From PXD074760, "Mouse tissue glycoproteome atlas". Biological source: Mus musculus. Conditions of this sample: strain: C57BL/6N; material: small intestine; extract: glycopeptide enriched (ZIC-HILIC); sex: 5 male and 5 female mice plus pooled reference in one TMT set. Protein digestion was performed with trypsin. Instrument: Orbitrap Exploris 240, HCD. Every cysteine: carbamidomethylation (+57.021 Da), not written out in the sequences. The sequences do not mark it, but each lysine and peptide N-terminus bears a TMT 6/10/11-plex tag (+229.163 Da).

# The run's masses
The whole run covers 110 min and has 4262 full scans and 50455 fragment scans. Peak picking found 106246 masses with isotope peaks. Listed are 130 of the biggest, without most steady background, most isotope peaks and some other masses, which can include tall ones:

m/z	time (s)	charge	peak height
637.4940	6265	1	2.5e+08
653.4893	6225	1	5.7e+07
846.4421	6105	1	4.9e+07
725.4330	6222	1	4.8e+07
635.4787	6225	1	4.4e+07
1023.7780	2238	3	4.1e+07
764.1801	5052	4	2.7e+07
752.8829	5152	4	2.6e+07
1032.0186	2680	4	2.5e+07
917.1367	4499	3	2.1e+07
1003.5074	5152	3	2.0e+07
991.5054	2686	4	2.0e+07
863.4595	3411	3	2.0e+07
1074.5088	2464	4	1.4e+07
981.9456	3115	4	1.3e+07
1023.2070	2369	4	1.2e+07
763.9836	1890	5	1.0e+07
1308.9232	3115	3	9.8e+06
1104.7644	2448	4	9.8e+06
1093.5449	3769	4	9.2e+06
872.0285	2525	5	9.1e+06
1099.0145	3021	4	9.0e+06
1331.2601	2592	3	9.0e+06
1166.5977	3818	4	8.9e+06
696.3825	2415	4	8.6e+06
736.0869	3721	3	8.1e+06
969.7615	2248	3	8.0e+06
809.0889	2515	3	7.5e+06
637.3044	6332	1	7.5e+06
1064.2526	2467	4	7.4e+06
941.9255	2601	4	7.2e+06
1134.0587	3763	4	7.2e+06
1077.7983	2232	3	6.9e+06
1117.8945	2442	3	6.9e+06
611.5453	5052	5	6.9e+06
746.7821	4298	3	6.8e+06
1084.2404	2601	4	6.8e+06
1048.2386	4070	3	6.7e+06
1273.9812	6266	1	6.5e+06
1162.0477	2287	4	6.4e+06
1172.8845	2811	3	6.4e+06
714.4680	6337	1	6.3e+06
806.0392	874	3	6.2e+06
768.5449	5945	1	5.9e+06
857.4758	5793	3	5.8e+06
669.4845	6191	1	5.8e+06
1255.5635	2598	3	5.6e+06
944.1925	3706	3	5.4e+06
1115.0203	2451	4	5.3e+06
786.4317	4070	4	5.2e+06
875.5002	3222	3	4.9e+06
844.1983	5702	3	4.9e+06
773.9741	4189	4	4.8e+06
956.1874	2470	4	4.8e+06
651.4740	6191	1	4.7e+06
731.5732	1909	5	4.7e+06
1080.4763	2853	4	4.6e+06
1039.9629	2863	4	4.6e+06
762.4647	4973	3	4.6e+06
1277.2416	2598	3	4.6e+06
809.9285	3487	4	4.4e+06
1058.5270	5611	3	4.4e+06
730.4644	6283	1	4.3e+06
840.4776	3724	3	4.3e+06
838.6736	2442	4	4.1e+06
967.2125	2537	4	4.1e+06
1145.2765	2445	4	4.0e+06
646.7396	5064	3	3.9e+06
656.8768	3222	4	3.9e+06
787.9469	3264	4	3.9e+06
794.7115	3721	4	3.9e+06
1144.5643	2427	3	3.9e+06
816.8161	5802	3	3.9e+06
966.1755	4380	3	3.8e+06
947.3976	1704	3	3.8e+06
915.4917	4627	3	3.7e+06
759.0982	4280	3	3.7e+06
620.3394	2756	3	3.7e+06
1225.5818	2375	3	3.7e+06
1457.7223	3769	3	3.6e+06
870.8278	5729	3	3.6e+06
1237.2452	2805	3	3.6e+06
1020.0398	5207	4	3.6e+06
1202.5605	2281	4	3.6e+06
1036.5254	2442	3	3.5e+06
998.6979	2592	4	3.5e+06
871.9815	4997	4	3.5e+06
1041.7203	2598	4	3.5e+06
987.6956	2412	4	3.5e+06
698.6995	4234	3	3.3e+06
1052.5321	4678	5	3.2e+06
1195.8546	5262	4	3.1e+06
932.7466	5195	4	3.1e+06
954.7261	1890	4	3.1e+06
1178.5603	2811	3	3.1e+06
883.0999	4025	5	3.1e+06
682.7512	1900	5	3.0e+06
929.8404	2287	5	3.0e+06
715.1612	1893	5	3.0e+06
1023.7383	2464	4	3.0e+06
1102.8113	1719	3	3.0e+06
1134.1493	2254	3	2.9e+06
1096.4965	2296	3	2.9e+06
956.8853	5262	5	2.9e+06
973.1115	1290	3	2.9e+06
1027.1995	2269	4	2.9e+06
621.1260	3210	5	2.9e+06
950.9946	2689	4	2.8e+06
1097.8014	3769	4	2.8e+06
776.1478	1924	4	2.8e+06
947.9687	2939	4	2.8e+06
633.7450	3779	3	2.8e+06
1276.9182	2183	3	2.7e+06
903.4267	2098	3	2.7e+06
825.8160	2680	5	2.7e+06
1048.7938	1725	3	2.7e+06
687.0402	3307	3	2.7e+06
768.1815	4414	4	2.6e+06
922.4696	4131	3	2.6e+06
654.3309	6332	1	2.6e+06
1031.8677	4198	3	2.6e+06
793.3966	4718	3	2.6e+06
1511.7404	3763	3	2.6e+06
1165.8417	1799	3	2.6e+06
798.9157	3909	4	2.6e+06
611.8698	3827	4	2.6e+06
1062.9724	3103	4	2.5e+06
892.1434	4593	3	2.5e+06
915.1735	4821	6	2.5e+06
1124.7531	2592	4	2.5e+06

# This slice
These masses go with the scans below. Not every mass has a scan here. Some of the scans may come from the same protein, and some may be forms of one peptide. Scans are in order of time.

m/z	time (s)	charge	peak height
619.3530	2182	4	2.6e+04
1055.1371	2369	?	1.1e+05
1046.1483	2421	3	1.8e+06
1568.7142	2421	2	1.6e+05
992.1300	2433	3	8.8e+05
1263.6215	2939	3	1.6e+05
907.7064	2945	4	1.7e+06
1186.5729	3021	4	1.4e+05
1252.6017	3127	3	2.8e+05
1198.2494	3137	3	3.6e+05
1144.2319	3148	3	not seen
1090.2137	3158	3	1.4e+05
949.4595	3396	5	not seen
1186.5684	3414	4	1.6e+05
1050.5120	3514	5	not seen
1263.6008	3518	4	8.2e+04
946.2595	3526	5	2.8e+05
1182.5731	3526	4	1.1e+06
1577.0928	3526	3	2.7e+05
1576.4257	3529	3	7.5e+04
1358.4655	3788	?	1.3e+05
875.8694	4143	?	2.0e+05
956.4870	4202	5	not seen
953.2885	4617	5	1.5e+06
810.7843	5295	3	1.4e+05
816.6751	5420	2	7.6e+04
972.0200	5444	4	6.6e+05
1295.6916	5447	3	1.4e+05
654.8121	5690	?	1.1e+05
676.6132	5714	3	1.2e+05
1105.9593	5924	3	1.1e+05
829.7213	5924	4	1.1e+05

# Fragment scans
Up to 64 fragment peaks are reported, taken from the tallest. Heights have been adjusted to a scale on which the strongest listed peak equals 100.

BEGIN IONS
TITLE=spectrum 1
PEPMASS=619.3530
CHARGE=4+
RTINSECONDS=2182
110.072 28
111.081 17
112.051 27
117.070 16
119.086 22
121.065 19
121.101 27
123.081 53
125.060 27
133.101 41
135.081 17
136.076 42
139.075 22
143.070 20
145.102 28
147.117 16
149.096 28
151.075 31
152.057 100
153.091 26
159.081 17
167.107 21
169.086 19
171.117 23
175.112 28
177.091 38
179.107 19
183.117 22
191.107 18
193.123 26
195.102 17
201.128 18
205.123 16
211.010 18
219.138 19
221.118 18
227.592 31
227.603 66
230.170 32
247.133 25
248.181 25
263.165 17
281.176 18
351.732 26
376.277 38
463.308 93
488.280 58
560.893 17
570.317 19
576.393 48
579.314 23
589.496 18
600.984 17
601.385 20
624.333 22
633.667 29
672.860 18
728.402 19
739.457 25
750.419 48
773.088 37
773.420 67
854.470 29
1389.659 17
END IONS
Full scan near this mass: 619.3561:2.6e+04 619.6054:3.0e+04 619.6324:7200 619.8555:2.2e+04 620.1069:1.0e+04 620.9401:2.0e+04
Suggested sequence: KDTGDTRESSSIYISK
Estimated probability: 0.90
Protein: UDP-glucose 6-dehydrogenase (Ugdh, O70475)
Peak identities: imm Y 136.076 | whole tag 230.170 | b2++ 351.732 | y1 376.277 | y2 463.308 | b5++ 488.280 | y3 576.393 | b12+++ 579.314 | b13+++ 633.667 | b8-NH3++ 672.860 | y4 739.457 | y11++ 750.419

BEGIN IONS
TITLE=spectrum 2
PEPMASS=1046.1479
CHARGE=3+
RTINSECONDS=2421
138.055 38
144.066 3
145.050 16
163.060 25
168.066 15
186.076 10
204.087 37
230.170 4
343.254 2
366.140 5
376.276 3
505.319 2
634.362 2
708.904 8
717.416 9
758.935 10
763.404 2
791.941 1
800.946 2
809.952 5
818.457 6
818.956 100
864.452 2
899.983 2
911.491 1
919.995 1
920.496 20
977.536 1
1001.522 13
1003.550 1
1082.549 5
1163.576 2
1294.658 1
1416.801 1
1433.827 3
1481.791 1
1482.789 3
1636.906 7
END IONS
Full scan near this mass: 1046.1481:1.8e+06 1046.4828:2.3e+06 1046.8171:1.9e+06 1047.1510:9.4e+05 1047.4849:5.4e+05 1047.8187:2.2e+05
Suggested sequence: LNLTEEEK with an N-glycan of about 1703 Da, composition not settled
Estimated probability: 0.90
Protein: Carboxylic ester hydrolase (Ces2g, E9PV38)
Peak identities: ox HexNAc fragment 138.055 | ox HexNAc fragment 144.066 | ox HexNAc-2H2O 168.066 | ox HexNAc-H2O 186.076 | ox HexNAc 204.087 | whole tag 230.170 | b1 343.254 | ox HexHexNAc 366.140 | y1 376.276 | y2 505.319 | y3 634.362 | Y0++ 717.416 | y4 763.404 | Y1++ 818.956 | y5 864.452 | Y2++ 920.496 | y6 977.536 | Y3++ 1001.522 | Y4++ 1082.549 | Y5++ 1163.576 | Y0 1433.827 | Y1 1636.906

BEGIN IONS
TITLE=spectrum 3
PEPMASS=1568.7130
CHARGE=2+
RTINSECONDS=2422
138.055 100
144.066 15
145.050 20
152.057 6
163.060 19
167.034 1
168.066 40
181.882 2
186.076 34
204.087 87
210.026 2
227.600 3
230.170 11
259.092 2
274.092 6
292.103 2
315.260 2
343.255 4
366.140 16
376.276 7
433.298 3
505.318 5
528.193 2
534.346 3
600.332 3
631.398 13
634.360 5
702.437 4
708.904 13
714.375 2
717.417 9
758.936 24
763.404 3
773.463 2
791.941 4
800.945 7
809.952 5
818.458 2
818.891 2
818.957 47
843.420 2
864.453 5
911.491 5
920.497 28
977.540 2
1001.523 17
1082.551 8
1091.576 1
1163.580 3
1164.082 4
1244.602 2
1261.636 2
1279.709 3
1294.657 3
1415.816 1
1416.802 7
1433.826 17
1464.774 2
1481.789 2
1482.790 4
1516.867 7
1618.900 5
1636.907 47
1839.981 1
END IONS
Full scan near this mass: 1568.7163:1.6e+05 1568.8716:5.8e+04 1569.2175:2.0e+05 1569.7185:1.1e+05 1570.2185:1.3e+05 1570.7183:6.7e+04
Suggested sequence: LNLTEEEK, glycosylated (about 1703 Da of glycan, composition uncertain)
Estimated probability: 0.90
Protein: Carboxylic ester hydrolase (Ces2g, E9PV38)
Peak identities: ox HexNAc fragment 138.055 | ox HexNAc fragment 144.066 | ox HexNAc-2H2O 168.066 | ox HexNAc-H2O 186.076 | ox HexNAc 204.087 | whole tag 230.170 | EE internal 259.092 | a1 315.260 | b1 343.255 | ox HexHexNAc 366.140 | y1 376.276 | y2 505.318 | ox Hex2HexNAc 528.193 | y3 634.360 | Y0++ 717.417 | y4 763.404 | Y1++ 818.957 | y5 864.453 | Y2++ 920.497 | y6 977.540 | Y3++ 1001.523 | Y4++ 1082.551 | y7 1091.576 | Y5++ 1163.580 | Y5++ isotope 1164.082 | Y0 1433.826 | Y1 1636.907 | Y2 1839.981

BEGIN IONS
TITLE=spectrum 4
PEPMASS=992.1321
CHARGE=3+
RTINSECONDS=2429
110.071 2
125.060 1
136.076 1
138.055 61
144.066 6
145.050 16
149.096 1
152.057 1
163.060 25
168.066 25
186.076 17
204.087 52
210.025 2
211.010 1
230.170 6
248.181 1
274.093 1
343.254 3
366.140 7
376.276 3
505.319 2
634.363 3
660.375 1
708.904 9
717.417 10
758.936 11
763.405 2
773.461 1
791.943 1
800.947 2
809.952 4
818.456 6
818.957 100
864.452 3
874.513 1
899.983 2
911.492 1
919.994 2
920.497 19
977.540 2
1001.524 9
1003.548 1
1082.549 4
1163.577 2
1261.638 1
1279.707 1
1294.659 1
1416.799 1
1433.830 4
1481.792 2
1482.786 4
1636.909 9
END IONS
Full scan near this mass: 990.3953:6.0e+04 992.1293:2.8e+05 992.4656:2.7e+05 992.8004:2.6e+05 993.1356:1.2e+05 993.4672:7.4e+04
Suggested sequence: LNLTEEEK, glycosylated (about 1541 Da of glycan, composition uncertain)
Estimated probability: 0.90
Protein: Carboxylic ester hydrolase (Ces2g, E9PV38)
Peak identities: ox HexNAc fragment 138.055 | ox HexNAc fragment 144.066 | ox HexNAc-2H2O 168.066 | ox HexNAc-H2O 186.076 | ox HexNAc 204.087 | whole tag 230.170 | b1 343.254 | ox HexHexNAc 366.140 | y1 376.276 | y2 505.319 | y3 634.363 | Y0++ 717.417 | y4 763.405 | Y1++ 818.957 | y5 864.452 | Y2++ 920.497 | y6 977.540 | Y3++ 1001.524 | Y4++ 1082.549 | Y5++ 1163.577 | Y0 1433.830 | Y1 1636.909

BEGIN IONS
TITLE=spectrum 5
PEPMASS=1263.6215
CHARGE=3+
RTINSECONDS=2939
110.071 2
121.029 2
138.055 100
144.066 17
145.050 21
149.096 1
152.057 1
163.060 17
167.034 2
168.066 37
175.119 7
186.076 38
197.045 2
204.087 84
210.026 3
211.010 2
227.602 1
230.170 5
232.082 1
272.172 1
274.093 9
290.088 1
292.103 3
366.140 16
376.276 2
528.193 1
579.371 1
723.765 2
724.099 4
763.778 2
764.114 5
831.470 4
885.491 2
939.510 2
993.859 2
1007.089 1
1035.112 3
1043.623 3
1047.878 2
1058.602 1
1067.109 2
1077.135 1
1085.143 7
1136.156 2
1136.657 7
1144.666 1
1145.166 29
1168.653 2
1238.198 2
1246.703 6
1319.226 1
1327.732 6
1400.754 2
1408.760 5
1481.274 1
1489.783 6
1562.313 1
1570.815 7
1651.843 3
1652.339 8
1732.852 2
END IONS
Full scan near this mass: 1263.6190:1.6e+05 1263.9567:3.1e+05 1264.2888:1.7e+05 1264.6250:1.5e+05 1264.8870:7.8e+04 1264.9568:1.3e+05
Suggested sequence: no confident match

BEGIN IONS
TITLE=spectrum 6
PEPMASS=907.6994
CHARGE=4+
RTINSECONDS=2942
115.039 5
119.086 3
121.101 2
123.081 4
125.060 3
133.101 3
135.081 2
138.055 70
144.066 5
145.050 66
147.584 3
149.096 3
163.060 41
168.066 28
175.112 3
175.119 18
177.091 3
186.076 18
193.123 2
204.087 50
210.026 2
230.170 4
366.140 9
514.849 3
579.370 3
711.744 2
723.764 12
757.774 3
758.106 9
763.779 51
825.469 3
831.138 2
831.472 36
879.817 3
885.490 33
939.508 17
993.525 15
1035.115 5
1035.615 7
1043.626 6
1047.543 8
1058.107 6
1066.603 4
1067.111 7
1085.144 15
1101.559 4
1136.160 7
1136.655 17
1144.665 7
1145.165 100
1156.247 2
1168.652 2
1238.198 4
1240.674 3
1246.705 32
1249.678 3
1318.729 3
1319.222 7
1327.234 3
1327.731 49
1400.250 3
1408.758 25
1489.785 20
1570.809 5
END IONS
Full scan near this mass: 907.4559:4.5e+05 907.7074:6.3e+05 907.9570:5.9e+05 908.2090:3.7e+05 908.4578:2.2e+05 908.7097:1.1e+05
Suggested sequence: LN[Glycan:HexNAc2Hex7]LTEEEKLLNRR as its M+1 isotope
Estimated probability: 0.90
Protein: Carboxylic ester hydrolase (Ces2g, E9PV38)
Peak identities: ox HexNAc fragment 138.055 | ox HexNAc fragment 144.066 | ox HexNAc-2H2O 168.066 | y1 175.119 | ox HexNAc-H2O 186.076 | ox HexNAc 204.087 | whole tag 230.170 | ox HexHexNAc 366.140 | y6++ 514.849 | y7++ 579.370 | Y1+++ 763.779 | Y2+++ 831.472 | Y3+++ 885.490 | Y4+++ 939.508 | Y5+++ 993.525 | Y0++ 1043.626 | Y1++ 1145.165 | Y2++ 1246.705 | Y3++ 1327.731 | Y4++ 1408.758 | Y5++ 1489.785

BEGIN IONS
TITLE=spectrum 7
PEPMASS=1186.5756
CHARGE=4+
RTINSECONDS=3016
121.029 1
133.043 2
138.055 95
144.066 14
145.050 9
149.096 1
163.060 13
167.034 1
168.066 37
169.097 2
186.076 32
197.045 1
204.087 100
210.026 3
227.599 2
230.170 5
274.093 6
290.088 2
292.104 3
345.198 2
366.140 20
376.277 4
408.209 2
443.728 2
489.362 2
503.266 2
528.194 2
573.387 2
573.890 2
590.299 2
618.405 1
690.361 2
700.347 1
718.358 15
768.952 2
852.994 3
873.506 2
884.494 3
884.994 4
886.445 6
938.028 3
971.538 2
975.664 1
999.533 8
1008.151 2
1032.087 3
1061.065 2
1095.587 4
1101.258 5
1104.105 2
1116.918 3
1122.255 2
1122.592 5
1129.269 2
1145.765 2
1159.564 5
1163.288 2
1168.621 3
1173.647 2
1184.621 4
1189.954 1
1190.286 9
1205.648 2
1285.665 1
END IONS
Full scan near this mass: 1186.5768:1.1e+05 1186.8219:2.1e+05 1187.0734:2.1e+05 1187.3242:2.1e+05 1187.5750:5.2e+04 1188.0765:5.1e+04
Suggested sequence: DGTSQPAICPQNVTMNM[Oxidation]EGLKELK with an N-glycan of about 1379 Da, composition not settled
Estimated probability: 0.90
Protein: Carboxylic ester hydrolase (Ces2g, E9PV38)
Peak identities: imm C(cam) 133.043 | ox HexNAc fragment 138.055 | ox HexNAc fragment 144.066 | ox HexNAc-2H2O 168.066 | PA internal 169.097 | ox HexNAc-H2O 186.076 | ox HexNAc 204.087 | whole tag 230.170 | b1 345.198 | ox HexHexNAc 366.140 | y1 376.277 | y2 489.362 | b3 503.266 | ox Hex2HexNAc 528.194 | y6++ 573.387 | y6++ isotope 573.890 | b4 590.299 | y3 618.405 | a5 690.361 | b5-H2O 700.347 | b5 718.358 | y11++ 884.494 | y11++ isotope 884.994 | b7 886.445 | a8 971.538 | y4 975.664 | b8 999.533 | Y0+++ 1122.255 | Y0+++ isotope 1122.592 | y6 1145.765 | b9 1159.564 | Y1+++ 1189.954

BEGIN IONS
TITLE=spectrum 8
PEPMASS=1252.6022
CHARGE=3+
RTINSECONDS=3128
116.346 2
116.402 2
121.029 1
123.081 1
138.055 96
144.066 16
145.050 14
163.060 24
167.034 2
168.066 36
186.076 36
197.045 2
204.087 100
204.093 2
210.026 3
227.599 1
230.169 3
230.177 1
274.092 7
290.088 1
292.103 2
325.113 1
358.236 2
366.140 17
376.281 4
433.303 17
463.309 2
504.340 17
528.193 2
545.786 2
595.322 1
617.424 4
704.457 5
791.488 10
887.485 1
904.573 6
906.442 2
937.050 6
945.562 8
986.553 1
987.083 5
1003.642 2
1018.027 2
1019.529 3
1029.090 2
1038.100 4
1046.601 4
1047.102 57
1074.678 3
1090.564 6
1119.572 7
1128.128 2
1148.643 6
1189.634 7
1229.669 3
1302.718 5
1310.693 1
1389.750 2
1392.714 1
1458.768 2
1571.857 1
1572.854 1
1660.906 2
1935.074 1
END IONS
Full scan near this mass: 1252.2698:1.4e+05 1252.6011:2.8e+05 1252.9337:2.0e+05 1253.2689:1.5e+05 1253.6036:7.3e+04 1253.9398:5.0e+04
Suggested sequence: QSNGSIAVISSLAGK carrying about 1865 Da of N-glycan of unsettled composition, taking the precursor as the M+1 isotope peak
Estimated probability: 0.90
Protein: 11-beta-hydroxysteroid dehydrogenase 1 (Hsd11b1, P50172)
Peak identities: ox HexNAc fragment 138.055 | ox HexNAc fragment 144.066 | ox HexNAc-2H2O 168.066 | ox HexNAc-H2O 186.076 | ox HexNAc 204.087 | b1 358.236 | ox HexHexNAc 366.140 | y1 376.281 | y2 433.303 | y3 504.340 | ox Hex2HexNAc 528.193 | y4 617.424 | y5 704.457 | y6 791.488 | b7 887.485 | y7 904.573 | Y0++ 945.562 | b8 986.553 | y8 1003.642 | Y1++ 1047.102 | y9 1074.678 | Y2++ 1148.643 | Y3++ 1229.669 | Y4++ 1310.693

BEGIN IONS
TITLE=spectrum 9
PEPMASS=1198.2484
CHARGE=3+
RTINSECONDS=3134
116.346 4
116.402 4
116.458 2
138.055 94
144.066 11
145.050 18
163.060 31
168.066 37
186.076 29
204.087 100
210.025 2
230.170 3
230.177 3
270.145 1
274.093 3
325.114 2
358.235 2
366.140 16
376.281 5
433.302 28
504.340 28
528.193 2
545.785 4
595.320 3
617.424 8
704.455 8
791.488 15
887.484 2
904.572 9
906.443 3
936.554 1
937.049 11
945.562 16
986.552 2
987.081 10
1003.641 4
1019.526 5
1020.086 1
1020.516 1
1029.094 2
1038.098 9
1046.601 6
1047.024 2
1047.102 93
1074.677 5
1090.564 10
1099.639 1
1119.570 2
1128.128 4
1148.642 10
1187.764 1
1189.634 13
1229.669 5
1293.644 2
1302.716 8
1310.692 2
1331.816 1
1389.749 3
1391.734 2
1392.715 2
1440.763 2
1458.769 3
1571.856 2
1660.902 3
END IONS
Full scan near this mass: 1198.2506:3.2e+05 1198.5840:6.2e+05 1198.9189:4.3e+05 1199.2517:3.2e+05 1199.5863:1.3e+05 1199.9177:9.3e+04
Suggested sequence: QSNGSIAVISSLAGK, glycosylated (about 1703 Da of glycan, composition uncertain)
Estimated probability: 0.90
Protein: 11-beta-hydroxysteroid dehydrogenase 1 (Hsd11b1, P50172)
Peak identities: ox HexNAc fragment 138.055 | ox HexNAc fragment 144.066 | ox HexNAc-2H2O 168.066 | ox HexNAc-H2O 186.076 | ox HexNAc 204.087 | whole tag 230.170 | b1 358.235 | ox HexHexNAc 366.140 | y1 376.281 | y2 433.302 | y3 504.340 | ox Hex2HexNAc 528.193 | y4 617.424 | y5 704.455 | y6 791.488 | b7 887.484 | y7 904.572 | Y0++ 945.562 | b8 986.552 | y8 1003.641 | Y1++ 1047.102 | y9 1074.677 | b9 1099.639 | Y2++ 1148.642 | y10 1187.764 | Y3++ 1229.669 | Y4++ 1310.692 | y12 1331.816 | Y5++ 1391.734

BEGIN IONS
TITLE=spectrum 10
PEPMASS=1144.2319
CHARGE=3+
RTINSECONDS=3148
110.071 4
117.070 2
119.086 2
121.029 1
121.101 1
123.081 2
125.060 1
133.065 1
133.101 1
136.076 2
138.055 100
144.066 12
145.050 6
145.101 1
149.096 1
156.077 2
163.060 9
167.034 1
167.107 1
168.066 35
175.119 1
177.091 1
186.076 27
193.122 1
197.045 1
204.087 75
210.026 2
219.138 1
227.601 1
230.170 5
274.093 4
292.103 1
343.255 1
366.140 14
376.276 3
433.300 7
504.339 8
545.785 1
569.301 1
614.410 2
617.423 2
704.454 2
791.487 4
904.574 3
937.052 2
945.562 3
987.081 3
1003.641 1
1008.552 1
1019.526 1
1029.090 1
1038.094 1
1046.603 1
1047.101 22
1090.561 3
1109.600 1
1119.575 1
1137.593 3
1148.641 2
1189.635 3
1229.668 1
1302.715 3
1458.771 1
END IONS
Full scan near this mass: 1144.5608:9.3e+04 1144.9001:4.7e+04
Suggested sequence: QSNGSIAVISSLAGK carrying about 1541 Da of N-glycan of unsettled composition
Estimated probability: 0.90
Protein: 11-beta-hydroxysteroid dehydrogenase 1 (Hsd11b1, P50172)
Peak identities: ox HexNAc fragment 138.055 | ox HexNAc fragment 144.066 | ox HexNAc-2H2O 168.066 | ox HexNAc-H2O 186.076 | ox HexNAc 204.087 | whole tag 230.170 | ox HexHexNAc 366.140 | y1 376.276 | y2 433.300 | y3 504.339 | y4 617.423 | y5 704.454 | y6 791.487 | y7 904.574 | Y0++ 945.562 | y8 1003.641 | Y1++ 1047.101 | Y2++ 1148.641 | Y3++ 1229.668

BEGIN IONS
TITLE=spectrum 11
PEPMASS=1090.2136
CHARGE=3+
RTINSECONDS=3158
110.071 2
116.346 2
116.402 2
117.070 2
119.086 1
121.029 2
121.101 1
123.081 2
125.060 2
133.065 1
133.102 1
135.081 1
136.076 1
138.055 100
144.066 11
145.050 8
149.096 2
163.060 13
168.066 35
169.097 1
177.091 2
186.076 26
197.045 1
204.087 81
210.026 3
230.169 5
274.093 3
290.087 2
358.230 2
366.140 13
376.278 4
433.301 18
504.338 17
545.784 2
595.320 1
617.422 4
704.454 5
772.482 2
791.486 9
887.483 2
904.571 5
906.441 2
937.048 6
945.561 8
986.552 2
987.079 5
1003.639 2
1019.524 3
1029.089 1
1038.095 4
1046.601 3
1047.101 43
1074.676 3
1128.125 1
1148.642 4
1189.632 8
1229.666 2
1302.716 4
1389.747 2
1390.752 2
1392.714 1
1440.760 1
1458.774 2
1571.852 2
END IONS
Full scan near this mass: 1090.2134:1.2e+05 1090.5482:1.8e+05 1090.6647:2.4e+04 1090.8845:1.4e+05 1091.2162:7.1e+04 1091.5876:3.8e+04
Suggested sequence: QSNGSIAVISSLAGK, glycosylated (about 1379 Da of glycan, composition uncertain)
Estimated probability: 0.90
Protein: 11-beta-hydroxysteroid dehydrogenase 1 (Hsd11b1, P50172)
Peak identities: ox HexNAc fragment 138.055 | ox HexNAc fragment 144.066 | ox HexNAc-2H2O 168.066 | ox HexNAc-H2O 186.076 | ox HexNAc 204.087 | whole tag 230.169 | b1 358.230 | ox HexHexNAc 366.140 | y1 376.278 | y2 433.301 | y3 504.338 | y4 617.422 | y5 704.454 | y6 791.486 | b7 887.483 | y7 904.571 | Y0++ 945.561 | b8 986.552 | y8 1003.639 | Y1++ 1047.101 | y9 1074.676 | Y2++ 1148.642 | Y3++ 1229.666

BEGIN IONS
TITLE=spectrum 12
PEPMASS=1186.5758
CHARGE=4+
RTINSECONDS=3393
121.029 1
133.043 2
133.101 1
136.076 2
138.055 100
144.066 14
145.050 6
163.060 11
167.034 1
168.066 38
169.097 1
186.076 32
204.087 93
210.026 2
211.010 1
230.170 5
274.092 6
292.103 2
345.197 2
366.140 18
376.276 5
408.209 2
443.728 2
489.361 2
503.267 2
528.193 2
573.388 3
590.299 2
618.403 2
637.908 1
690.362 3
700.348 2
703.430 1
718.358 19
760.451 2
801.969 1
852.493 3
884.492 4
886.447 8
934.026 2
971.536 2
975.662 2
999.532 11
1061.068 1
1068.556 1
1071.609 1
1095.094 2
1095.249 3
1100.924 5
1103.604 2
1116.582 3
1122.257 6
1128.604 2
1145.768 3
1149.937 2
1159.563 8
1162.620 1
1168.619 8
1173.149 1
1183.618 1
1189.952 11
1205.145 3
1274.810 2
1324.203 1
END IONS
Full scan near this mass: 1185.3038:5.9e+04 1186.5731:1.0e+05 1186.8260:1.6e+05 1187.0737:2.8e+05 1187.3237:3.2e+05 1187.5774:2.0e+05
Suggested sequence: DGTSQPAICPQNVTM[Oxidation]NMEGLKELK carrying about 1379 Da of N-glycan of unsettled composition
Estimated probability: 0.90
Protein: Carboxylic ester hydrolase (Ces2g, E9PV38)
Peak identities: imm C(cam) 133.043 | ox HexNAc fragment 138.055 | ox HexNAc fragment 144.066 | ox HexNAc-2H2O 168.066 | PA internal 169.097 | ox HexNAc-H2O 186.076 | ox HexNAc 204.087 | whole tag 230.170 | b1 345.197 | ox HexHexNAc 366.140 | y1 376.276 | y2 489.361 | b3 503.267 | ox Hex2HexNAc 528.193 | y6++ 573.388 | b4 590.299 | y3 618.403 | y7++ 637.908 | a5 690.362 | b5-H2O 700.348 | y8++ 703.430 | b5 718.358 | y9++ 760.451 | y11-CH4SO++ 852.493 | y11++ 884.492 | b7 886.447 | y12++ 934.026 | a8 971.536 | y4 975.662 | b8 999.532 | y15-CH4SO++ 1071.609 | y15-NH3++ 1095.094 | y15++ 1103.604 | Y0+++ 1122.257 | y6 1145.768 | b9 1159.563 | y16++ 1183.618 | Y1+++ 1189.952 | y7 1274.810 | y19++ 1324.203

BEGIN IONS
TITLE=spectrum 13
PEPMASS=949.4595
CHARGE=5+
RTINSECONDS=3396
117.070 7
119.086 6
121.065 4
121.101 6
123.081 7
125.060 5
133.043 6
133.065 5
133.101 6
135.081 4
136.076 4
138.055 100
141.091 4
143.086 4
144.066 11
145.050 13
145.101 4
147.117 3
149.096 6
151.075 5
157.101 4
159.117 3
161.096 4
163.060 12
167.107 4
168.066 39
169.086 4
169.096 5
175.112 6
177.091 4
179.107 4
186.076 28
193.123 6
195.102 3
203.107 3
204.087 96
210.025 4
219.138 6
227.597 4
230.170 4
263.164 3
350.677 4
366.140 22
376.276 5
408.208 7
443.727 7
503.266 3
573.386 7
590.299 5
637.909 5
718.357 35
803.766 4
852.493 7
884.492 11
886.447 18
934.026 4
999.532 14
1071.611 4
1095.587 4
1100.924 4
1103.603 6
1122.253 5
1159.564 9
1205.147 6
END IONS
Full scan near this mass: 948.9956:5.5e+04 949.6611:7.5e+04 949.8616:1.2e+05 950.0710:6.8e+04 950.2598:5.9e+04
Suggested sequence: no reliable match

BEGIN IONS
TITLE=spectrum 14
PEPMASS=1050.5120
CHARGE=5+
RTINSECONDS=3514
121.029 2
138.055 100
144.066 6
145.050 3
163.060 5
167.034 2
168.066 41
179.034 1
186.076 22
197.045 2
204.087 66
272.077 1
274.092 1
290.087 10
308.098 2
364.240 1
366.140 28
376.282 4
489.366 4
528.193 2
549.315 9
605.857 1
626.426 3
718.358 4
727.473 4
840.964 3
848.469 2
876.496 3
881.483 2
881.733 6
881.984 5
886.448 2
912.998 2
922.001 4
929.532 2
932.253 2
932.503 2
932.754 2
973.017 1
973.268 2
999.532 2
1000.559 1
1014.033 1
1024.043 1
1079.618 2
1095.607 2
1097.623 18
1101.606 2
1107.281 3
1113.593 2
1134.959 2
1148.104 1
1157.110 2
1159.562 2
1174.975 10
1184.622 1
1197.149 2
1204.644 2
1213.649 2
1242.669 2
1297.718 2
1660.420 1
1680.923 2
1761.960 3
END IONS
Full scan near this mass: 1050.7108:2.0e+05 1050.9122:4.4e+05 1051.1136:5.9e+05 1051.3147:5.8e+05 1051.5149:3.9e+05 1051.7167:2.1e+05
Suggested sequence: unassigned

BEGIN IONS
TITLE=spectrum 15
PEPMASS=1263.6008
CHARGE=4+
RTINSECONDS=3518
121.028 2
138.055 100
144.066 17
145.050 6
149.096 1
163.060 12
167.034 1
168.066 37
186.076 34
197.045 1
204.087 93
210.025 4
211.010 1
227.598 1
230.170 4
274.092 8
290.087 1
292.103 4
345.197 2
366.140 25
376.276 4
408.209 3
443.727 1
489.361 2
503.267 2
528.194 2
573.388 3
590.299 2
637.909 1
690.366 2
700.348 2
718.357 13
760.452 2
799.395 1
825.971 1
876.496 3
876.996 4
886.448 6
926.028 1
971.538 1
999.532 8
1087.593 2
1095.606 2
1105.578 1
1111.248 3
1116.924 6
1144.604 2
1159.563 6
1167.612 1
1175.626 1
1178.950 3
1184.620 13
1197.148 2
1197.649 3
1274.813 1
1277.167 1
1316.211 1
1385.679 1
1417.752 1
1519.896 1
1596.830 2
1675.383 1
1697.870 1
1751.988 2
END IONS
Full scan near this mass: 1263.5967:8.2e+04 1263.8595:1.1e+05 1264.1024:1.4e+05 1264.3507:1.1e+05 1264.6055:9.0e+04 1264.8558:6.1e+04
Suggested sequence: DGTSQPAICPQNVTMNMEGLKELK carrying about 1703 Da of N-glycan of unsettled composition
Estimated probability: 0.90
Protein: Carboxylic ester hydrolase (Ces2g, E9PV38)
Peak identities: ox HexNAc fragment 138.055 | ox HexNAc fragment 144.066 | ox HexNAc-2H2O 168.066 | ox HexNAc-H2O 186.076 | ox HexNAc 204.087 | whole tag 230.170 | b1 345.197 | ox HexHexNAc 366.140 | y1 376.276 | y2 489.361 | b3 503.267 | ox Hex2HexNAc 528.194 | y6++ 573.388 | b4 590.299 | y7++ 637.909 | a5 690.366 | b5-H2O 700.348 | b5 718.357 | y9++ 760.452 | y10++ 825.971 | y11++ 876.496 | y11++ isotope 876.996 | b7 886.448 | y12++ 926.028 | a8 971.538 | b8 999.532 | y15++ 1095.606 | Y0+++ 1116.924 | b9 1159.563 | y16++ 1175.626 | Y1+++ 1184.620 | y7 1274.813 | y19++ 1316.211 | y9 1519.896 | y11 1751.988

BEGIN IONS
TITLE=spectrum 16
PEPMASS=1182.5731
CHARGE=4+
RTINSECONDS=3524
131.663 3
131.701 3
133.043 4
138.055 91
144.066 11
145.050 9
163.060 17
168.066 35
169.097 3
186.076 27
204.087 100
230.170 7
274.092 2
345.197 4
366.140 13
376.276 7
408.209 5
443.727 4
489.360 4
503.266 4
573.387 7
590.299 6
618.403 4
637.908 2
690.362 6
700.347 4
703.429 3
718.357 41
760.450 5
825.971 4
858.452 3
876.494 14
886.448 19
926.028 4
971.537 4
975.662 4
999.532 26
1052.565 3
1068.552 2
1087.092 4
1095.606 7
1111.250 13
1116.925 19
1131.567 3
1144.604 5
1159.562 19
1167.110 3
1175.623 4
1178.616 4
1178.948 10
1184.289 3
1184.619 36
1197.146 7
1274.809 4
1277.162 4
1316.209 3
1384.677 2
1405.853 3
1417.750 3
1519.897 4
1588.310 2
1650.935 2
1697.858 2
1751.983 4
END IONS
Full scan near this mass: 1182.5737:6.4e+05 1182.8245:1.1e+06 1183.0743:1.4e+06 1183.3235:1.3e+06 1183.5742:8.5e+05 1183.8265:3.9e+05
Suggested sequence: DGTSQPAICPQNVTMNMEGLKELK carrying about 1379 Da of N-glycan of unsettled composition
Estimated probability: 0.90
Protein: Carboxylic ester hydrolase (Ces2g, E9PV38)
Peak identities: imm C(cam) 133.043 | ox HexNAc fragment 138.055 | ox HexNAc fragment 144.066 | ox HexNAc-2H2O 168.066 | PA internal 169.097 | ox HexNAc-H2O 186.076 | ox HexNAc 204.087 | whole tag 230.170 | b1 345.197 | ox HexHexNAc 366.140 | y1 376.276 | y2 489.360 | b3 503.266 | y6++ 573.387 | b4 590.299 | y3 618.403 | y7++ 637.908 | a5 690.362 | b5-H2O 700.347 | y8++ 703.429 | b5 718.357 | y9++ 760.450 | y10++ 825.971 | a7 858.452 | y11++ 876.494 | b7 886.448 | y12++ 926.028 | a8 971.537 | y4 975.662 | b8 999.532 | y15-NH3++ 1087.092 | y15++ 1095.606 | Y0+++ 1116.925 | a9 1131.567 | b9 1159.562 | y16-NH3++ 1167.110 | y16++ 1175.623 | Y1+++ 1184.619 | y7 1274.809 | y19++ 1316.209 | b11 1384.677 | y8 1405.853 | y9 1519.897 | y10 1650.935 | y11 1751.983

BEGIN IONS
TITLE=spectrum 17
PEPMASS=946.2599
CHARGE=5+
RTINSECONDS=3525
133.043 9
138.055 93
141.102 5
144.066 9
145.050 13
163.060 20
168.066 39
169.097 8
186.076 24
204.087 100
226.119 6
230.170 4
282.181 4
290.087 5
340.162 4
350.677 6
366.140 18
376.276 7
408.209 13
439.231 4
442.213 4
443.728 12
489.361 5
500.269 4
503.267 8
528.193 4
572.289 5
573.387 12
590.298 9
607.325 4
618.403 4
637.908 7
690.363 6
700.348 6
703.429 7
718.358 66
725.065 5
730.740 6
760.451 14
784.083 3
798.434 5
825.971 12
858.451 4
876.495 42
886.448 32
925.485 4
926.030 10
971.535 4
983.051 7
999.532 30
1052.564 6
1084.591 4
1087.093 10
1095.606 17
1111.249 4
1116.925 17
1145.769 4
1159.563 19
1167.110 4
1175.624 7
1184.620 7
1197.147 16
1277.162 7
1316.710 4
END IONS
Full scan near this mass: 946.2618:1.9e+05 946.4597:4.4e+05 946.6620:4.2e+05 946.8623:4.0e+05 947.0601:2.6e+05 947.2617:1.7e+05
Suggested sequence: DGTSQPAICPQNVTMNMEGLKELK, glycosylated (about 1379 Da of glycan, composition uncertain)
Estimated probability: 0.90
Protein: Carboxylic ester hydrolase (Ces2g, E9PV38)
Peak identities: imm C(cam) 133.043 | ox HexNAc fragment 138.055 | PA-CO internal 141.102 | ox HexNAc fragment 144.066 | ox HexNAc-2H2O 168.066 | PA internal 169.097 | ox HexNAc-H2O 186.076 | ox HexNAc 204.087 | QP internal 226.119 | whole tag 230.170 | PAI internal 282.181 | PQN internal 340.162 | ox HexHexNAc 366.140 | y1 376.276 | PQNV internal 439.231 | PAIC internal 442.213 | y2 489.361 | b3 503.267 | ox Hex2HexNAc 528.193 | b4-H2O 572.289 | y6++ 573.387 | b4 590.298 | y3 618.403 | y7++ 637.908 | a5 690.363 | b5-H2O 700.348 | y8++ 703.429 | b5 718.358 | y15+++ 730.740 | y9++ 760.451 | y16+++ 784.083 | y10++ 825.971 | a7 858.451 | y11++ 876.495 | b7 886.448 | y12++ 926.030 | a8 971.535 | y13++ 983.051 | b8 999.532 | y15-NH3++ 1087.093 | y15++ 1095.606 | Y0+++ 1116.925 | y6 1145.769 | b9 1159.563 | y16-NH3++ 1167.110 | y16++ 1175.624 | Y1+++ 1184.620

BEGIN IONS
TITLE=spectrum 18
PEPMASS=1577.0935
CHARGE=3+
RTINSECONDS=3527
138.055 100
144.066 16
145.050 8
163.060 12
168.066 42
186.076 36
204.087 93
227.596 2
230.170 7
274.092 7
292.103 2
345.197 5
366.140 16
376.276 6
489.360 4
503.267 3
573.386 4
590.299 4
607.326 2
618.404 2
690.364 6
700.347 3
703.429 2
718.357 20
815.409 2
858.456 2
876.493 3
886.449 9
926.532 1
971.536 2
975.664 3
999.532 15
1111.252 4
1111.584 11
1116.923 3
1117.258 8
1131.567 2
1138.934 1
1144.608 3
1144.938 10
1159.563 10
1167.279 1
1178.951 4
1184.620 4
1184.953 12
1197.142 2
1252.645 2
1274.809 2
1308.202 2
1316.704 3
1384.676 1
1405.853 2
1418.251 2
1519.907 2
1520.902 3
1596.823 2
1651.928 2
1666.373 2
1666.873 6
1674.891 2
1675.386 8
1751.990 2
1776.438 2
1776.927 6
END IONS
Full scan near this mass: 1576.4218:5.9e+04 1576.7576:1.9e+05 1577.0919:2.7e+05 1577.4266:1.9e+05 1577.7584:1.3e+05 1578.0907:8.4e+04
Suggested sequence: DGTSQPAICPQNVTMNMEGLKELK, glycosylated (about 1379 Da of glycan, composition uncertain), taking the precursor as the M+2 isotope peak
Estimated probability: 0.90
Protein: Carboxylic ester hydrolase (Ces2g, E9PV38)
Peak identities: ox HexNAc fragment 138.055 | ox HexNAc fragment 144.066 | ox HexNAc-2H2O 168.066 | ox HexNAc-H2O 186.076 | ox HexNAc 204.087 | whole tag 230.170 | b1 345.197 | ox HexHexNAc 366.140 | y1 376.276 | y2 489.360 | b3 503.267 | y6++ 573.386 | b4 590.299 | y3 618.404 | a5 690.364 | b5-H2O 700.347 | y8++ 703.429 | b5 718.357 | b6 815.409 | a7 858.456 | y11++ 876.493 | b7 886.449 | a8 971.536 | y4 975.664 | b8 999.532 | Y0+++ 1116.923 | Y0+++ isotope 1117.258 | a9 1131.567 | b9 1159.563 | Y1+++ 1184.620 | Y1+++ isotope 1184.953 | y7 1274.809 | b11 1384.676 | y8 1405.853 | y9 1519.907 | y9 isotope 1520.902 | Y0++ 1674.891 | Y0++ isotope 1675.386 | y11 1751.990 | Y1++ 1776.438 | Y1++ isotope 1776.927

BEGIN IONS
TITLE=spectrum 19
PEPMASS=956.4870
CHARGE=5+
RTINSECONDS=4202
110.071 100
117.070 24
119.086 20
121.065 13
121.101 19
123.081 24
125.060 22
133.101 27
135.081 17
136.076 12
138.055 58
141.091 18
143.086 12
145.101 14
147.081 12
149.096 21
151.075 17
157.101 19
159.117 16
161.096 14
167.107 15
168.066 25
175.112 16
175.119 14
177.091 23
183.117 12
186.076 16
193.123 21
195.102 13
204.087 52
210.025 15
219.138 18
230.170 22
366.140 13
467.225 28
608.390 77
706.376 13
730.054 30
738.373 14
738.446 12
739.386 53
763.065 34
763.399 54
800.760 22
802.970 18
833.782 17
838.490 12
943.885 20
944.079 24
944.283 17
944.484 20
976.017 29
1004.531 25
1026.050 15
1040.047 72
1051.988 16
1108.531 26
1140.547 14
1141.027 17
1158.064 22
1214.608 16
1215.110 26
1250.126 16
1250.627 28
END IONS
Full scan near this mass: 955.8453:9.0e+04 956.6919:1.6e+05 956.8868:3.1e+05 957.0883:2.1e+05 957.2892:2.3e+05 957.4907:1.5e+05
Suggested sequence: LVTISKDPYEACDGAHALVICTEWDM[Oxidation]FKELDYER
Estimated probability: 0.90
Protein: UDP-glucose 6-dehydrogenase (Ugdh, O70475)
Peak identities: imm H 110.071 | imm Y 136.076 | y1 175.119 | whole tag 230.170 | y3 467.225 | b7++ 608.390 | y9-CH4SO++ 706.376 | y9++ 738.373 | b9++ 738.446 | b16+++ 739.386 | b17+++ 763.065 | b17+++ isotope 763.399 | b18+++ 800.760 | b10++ 802.970 | b19+++ 833.782 | b11++ 838.490 | b13++ 976.017 | b14++ 1004.531 | b15++ 1040.047

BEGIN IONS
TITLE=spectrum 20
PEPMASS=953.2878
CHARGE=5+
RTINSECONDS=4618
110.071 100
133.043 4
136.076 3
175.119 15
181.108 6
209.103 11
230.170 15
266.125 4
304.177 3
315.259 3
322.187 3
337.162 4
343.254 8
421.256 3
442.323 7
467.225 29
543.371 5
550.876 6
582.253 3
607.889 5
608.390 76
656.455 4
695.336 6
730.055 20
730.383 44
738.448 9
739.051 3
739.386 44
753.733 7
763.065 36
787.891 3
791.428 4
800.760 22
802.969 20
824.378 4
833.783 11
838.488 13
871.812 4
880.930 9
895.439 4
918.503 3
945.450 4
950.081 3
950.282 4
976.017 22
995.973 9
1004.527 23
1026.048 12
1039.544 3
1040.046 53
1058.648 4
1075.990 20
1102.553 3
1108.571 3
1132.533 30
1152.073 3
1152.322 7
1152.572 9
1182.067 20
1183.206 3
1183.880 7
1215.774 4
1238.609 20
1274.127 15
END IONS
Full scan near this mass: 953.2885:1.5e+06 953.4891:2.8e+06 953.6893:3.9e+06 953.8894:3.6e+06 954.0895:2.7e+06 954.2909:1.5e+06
Relative to scan 19, the neutral mass is about 16.00 Da lighter. Recurring here: scan 19's b14++, b15++, b16+++, b17+++, b18+++, b19+++, y1 and y3. Moved by the same mass, divided by the ion's charge: scan 19's y9++ to 730.383.
Suggested sequence: LVTISKDPYEACDGAHALVICTEWDMFKELDYER
Estimated probability: 0.99
Protein: UDP-glucose 6-dehydrogenase (Ugdh, O70475)
Peak identities: imm H 110.071 | imm C(cam) 133.043 | imm Y 136.076 | y1 175.119 | AH-CO internal 181.108 | AH internal 209.103 | whole tag 230.170 | GAH internal 266.125 | a1 315.259 | HAL internal 322.187 | GAHA internal 337.162 | b1 343.254 | HALV internal 421.256 | b2 442.323 | y3 467.225 | b3 543.371 | b6++ 550.876 | y4 582.253 | b7++ 608.390 | b4 656.455 | y5 695.336 | y9++ 730.383 | b9++ 738.448 | b16+++ 739.386 | b17+++ 763.065 | y10++ 787.891 | b18+++ 800.760 | b10++ 802.969 | y6 824.378 | b19+++ 833.783 | b11++ 838.488 | y11++ 880.930 | y19+++ 895.439 | b12++ 918.503 | y12++ 945.450 | b13++ 976.017 | y13++ 995.973 | b14++ 1004.527 | b15++ 1040.046 | y14++ 1075.990 | b16++ 1108.571 | y15++ 1132.533 | y16++ 1182.067 | y27+++ 1183.206 | b7 1215.774 | y17++ 1238.609 | y18++ 1274.127

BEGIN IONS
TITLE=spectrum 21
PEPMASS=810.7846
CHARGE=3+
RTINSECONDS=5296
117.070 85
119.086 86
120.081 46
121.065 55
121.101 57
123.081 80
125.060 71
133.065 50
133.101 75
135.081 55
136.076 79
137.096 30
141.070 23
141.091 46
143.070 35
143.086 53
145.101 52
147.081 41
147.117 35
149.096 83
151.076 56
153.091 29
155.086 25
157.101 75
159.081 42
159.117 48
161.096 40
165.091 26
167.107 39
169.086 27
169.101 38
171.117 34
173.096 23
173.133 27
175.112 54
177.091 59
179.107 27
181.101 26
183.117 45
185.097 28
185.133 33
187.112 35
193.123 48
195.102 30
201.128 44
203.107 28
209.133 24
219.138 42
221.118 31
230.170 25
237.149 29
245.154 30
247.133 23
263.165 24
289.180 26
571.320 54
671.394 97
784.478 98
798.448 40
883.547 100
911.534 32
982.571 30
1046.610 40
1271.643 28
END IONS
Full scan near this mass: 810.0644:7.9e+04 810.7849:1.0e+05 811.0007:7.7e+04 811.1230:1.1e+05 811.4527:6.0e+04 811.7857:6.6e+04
Suggested sequence: DVLNLVYLCEALNLPEVAR
Estimated probability: 0.99
Protein: UDP-glucose 6-dehydrogenase (Ugdh, O70475)
Peak identities: imm Y 136.076 | whole tag 230.170 | y5 571.320 | b4 671.394 | b5 784.478 | y7 798.448 | b6 883.547 | y8 911.534 | y9 982.571 | b7 1046.610 | y11 1271.643

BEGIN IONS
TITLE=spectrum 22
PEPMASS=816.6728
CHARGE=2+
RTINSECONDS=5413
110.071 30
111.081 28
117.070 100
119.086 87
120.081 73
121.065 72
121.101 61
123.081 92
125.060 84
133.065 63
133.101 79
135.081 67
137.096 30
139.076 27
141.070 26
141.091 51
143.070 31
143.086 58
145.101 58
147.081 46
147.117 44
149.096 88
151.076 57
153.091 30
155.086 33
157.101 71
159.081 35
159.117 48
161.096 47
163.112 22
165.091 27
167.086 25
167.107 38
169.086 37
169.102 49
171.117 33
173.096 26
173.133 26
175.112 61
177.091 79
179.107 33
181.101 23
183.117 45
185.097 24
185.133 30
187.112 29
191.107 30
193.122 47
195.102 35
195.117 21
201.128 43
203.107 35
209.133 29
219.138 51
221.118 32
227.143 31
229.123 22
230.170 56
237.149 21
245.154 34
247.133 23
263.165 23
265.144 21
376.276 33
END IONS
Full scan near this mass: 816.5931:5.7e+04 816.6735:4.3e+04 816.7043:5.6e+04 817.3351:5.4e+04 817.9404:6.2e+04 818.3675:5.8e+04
Suggested sequence: unassigned

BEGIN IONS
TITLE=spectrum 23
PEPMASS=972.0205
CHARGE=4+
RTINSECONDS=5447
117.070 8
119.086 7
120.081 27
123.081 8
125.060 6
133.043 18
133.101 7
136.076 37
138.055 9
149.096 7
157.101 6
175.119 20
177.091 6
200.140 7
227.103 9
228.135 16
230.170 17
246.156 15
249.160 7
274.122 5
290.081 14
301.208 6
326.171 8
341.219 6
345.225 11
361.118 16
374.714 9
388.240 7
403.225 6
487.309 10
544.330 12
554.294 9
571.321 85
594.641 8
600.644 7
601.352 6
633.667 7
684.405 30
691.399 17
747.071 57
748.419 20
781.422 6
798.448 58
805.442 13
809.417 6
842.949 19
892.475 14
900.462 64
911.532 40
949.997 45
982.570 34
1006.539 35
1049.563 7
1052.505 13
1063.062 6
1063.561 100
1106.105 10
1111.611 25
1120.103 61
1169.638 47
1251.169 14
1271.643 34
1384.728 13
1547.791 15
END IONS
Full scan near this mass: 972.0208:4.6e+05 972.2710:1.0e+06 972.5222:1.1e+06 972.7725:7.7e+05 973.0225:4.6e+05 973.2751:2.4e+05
Against scan 21, this peptide measures about 1454.72 Da heavier. Recurring here: scan 21's y5, y7, y8, y9 and y11.
Suggested sequence: ASVGFGGSCFQKDVLNLVYLCEALNLPEVAR
Estimated probability: 0.99
Protein: UDP-glucose 6-dehydrogenase (Ugdh, O70475)
Peak identities: imm F 120.081 | imm C(cam) 133.043 | imm Y 136.076 | y1 175.119 | LN-CO internal 200.140 | PE internal 227.103 | LN internal 228.135 | whole tag 230.170 | y2 246.156 | LC internal 274.122 | CE internal 290.081 | b1 301.208 | PEV internal 326.171 | LNL internal 341.219 | y3 345.225 | CEA internal 361.118 | b2 388.240 | b3 487.309 | b4 544.330 | y5-NH3 554.294 | y5 571.321 | QKD internal 601.352 | y6 684.405 | b5 691.399 | b6 748.419 | y7-NH3 781.422 | y7 798.448 | b7 805.442 | b12++ 842.949 | b8 892.475 | b13++ 900.462 | y8 911.532 | b14++ 949.997 | y9 982.570 | b15++ 1006.539 | b9 1052.505 | b16++ 1063.561 | y10 1111.611 | b17++ 1120.103 | b18++ 1169.638 | b19++ 1251.169 | y11 1271.643 | y12 1384.728 | y13 1547.791

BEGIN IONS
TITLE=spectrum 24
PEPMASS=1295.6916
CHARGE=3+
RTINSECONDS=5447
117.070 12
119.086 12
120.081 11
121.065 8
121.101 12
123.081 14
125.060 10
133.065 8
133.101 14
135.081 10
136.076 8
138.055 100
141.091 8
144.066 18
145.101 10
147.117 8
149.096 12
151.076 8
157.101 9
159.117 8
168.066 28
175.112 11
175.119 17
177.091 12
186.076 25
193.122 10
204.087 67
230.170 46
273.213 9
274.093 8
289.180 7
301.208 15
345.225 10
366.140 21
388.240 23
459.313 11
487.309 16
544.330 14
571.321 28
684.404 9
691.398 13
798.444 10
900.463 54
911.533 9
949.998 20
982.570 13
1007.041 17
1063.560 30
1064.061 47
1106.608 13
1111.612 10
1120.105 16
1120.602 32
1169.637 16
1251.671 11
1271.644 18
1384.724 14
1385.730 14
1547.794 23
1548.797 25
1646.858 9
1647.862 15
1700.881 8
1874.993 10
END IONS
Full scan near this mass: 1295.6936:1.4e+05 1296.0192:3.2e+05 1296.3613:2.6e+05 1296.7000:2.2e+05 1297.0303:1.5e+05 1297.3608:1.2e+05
The same neutral mass as scan 23, at another charge and at about the same time. Shared peaks include that scan's y6, y7, y8, y9, y10, y11, y12 and y13.
Suggested sequence: ASVGFGGSCFQKDVLNLVYLCEALNLPEVAR
Estimated probability: 0.99
Protein: UDP-glucose 6-dehydrogenase (Ugdh, O70475)
Peak identities: imm F 120.081 | imm Y 136.076 | y1 175.119 | whole tag 230.170 | a1 273.213 | b1 301.208 | y3 345.225 | b2 388.240 | a3 459.313 | b3 487.309 | b4 544.330 | y5 571.321 | y6 684.404 | b5 691.398 | y7 798.444 | b13++ 900.463 | y8 911.533 | b14++ 949.998 | y9 982.570 | b16++ 1063.560 | b16++ isotope 1064.061 | y10 1111.612 | b17++ 1120.105 | b17++ isotope 1120.602 | b18++ 1169.637 | y11 1271.644 | y12 1384.724 | y12 isotope 1385.730 | y13 1547.794 | y13 isotope 1548.797 | y14 1646.858 | y14 isotope 1647.862

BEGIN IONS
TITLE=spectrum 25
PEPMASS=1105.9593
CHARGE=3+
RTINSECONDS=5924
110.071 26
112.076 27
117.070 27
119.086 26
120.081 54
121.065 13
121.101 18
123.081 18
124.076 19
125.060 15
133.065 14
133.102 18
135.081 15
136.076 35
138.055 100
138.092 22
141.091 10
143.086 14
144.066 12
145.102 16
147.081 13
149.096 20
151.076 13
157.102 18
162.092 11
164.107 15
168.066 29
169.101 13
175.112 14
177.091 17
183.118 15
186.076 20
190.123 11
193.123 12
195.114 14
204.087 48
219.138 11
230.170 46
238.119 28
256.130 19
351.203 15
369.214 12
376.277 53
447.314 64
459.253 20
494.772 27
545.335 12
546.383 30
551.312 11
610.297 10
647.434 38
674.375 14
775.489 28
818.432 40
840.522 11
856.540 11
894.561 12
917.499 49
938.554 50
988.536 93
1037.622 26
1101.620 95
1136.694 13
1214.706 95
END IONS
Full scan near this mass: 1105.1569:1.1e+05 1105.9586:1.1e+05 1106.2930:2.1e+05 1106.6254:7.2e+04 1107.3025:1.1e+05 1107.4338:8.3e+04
Suggested sequence: AIMESGVALLPGTIFSFSEVVYQTVAK
Estimated probability: 0.99
Protein: Carboxylic ester hydrolase (Ces2g, E9PV38)
Peak identities: imm F 120.081 | imm Y 136.076 | whole tag 230.170 | PGT-H2O internal 238.119 | PGT internal 256.130 | LPGT internal 369.214 | y1 376.277 | y2 447.314 | b3 545.335 | y3 546.383 | y4 647.434 | b4 674.375 | y5 775.489 | b6 818.432 | b7 917.499 | y6 938.554 | b8 988.536 | y7 1037.622 | b9 1101.620 | y8 1136.694 | b10 1214.706

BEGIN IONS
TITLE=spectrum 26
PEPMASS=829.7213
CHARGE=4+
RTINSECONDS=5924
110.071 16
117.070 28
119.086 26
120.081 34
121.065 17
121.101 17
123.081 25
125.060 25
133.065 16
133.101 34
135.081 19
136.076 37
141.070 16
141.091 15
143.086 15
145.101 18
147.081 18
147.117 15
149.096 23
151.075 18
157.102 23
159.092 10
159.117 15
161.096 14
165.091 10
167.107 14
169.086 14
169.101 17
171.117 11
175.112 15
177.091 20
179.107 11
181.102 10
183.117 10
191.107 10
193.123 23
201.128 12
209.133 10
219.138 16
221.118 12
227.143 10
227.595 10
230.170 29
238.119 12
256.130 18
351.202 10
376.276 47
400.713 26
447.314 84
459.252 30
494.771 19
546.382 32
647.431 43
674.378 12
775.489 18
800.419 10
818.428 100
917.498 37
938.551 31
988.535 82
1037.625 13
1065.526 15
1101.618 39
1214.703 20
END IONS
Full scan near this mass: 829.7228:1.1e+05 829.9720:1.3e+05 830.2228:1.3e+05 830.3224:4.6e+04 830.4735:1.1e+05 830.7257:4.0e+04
Same neutral mass as scan 25, in a different charge state and at about the same time. Recurring here: scan 25's b10, y1, y2, y3, y4, y5, y6 and y7.
Suggested sequence: AIMESGVALLPGTIFSFSEVVYQTVAK
Estimated probability: 0.99
Protein: Carboxylic ester hydrolase (Ces2g, E9PV38)
Peak identities: imm F 120.081 | imm Y 136.076 | whole tag 230.170 | PGT-H2O internal 238.119 | PGT internal 256.130 | y1 376.276 | y2 447.314 | y3 546.382 | y4 647.431 | b4 674.378 | y5 775.489 | b6-H2O 800.419 | b6 818.428 | b7 917.498 | y6 938.551 | b8 988.535 | y7 1037.625 | b9 1101.618 | b10 1214.703

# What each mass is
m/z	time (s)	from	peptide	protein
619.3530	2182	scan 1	KDTGDTRESSSIYISK	Ugdh
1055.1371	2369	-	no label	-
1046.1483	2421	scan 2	LNLTEEEK carrying about 1703 Da of N-glycan of unsettled composition	Ces2g
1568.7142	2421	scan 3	LNLTEEEK carrying about 1703 Da of N-glycan of unsettled composition	Ces2g
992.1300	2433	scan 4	LNLTEEEK carrying about 1541 Da of N-glycan of unsettled composition	Ces2g
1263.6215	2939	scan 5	no label	-
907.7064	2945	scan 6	LN[Glycan:HexNAc2Hex7]LTEEEKLLNRR as its M+1 isotope	Ces2g
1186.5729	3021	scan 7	DGTSQPAICPQNVTMNM[Oxidation]EGLKELK carrying about 1379 Da of N-glycan of unsettled composition	Ces2g
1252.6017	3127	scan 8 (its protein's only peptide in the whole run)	QSNGSIAVISSLAGK plus an N-glycan near 1865 Da; its composition is open, taking the precursor as the M+1 isotope peak	Hsd11b1 (rests on one peptide)
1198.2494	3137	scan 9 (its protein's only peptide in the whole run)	QSNGSIAVISSLAGK plus an N-glycan near 1703 Da; its composition is open	Hsd11b1 (rests on one peptide)
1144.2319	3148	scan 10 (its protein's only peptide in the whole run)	QSNGSIAVISSLAGK plus an N-glycan near 1541 Da; its composition is open	Hsd11b1 (rests on one peptide)
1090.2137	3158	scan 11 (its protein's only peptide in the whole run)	QSNGSIAVISSLAGK carrying about 1379 Da of N-glycan of unsettled composition	Hsd11b1 (rests on one peptide)
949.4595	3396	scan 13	no label	-
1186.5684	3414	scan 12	DGTSQPAICPQNVTM[Oxidation]NMEGLKELK, glycosylated (about 1379 Da of glycan, composition uncertain)	Ces2g
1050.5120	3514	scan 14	no label	-
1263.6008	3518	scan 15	DGTSQPAICPQNVTMNMEGLKELK, glycosylated (about 1703 Da of glycan, composition uncertain)	Ces2g
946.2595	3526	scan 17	DGTSQPAICPQNVTMNMEGLKELK carrying about 1379 Da of N-glycan of unsettled composition	Ces2g
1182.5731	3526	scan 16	DGTSQPAICPQNVTMNMEGLKELK plus an N-glycan near 1379 Da; its composition is open	Ces2g
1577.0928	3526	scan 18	DGTSQPAICPQNVTMNMEGLKELK, glycosylated (about 1379 Da of glycan, composition uncertain), taking the precursor as the M+2 isotope peak	Ces2g
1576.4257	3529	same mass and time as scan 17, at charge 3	DGTSQPAICPQNVTMNMEGLKELK plus an N-glycan near 1379 Da; its composition is open	Ces2g
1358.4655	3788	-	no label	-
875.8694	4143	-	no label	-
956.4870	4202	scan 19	LVTISKDPYEACDGAHALVICTEWDM[Oxidation]FKELDYER	Ugdh
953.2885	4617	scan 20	LVTISKDPYEACDGAHALVICTEWDMFKELDYER	Ugdh
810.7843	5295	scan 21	DVLNLVYLCEALNLPEVAR	Ugdh
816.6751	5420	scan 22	no label	-
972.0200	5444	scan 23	ASVGFGGSCFQKDVLNLVYLCEALNLPEVAR	Ugdh
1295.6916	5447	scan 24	ASVGFGGSCFQKDVLNLVYLCEALNLPEVAR	Ugdh
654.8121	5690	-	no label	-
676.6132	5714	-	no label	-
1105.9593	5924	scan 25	AIMESGVALLPGTIFSFSEVVYQTVAK	Ces2g
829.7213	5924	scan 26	AIMESGVALLPGTIFSFSEVVYQTVAK	Ces2g

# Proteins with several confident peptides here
- Scans 1, 19, 20, 21, 23 and 24: 4 peptides of UDP-glucose 6-dehydrogenase (Ugdh, O70475). These scans cover residues 268-298, 340-355 and 394-427 of its 493 residues.
- Scans 2, 3, 4, 6, 7, 12, 15, 16, 17, 18, 25 and 26: 4 peptides of Carboxylic ester hydrolase (Ces2g, E9PV38). These scans cover residues 89-112, 251-277 and 475-487 of its 560 residues.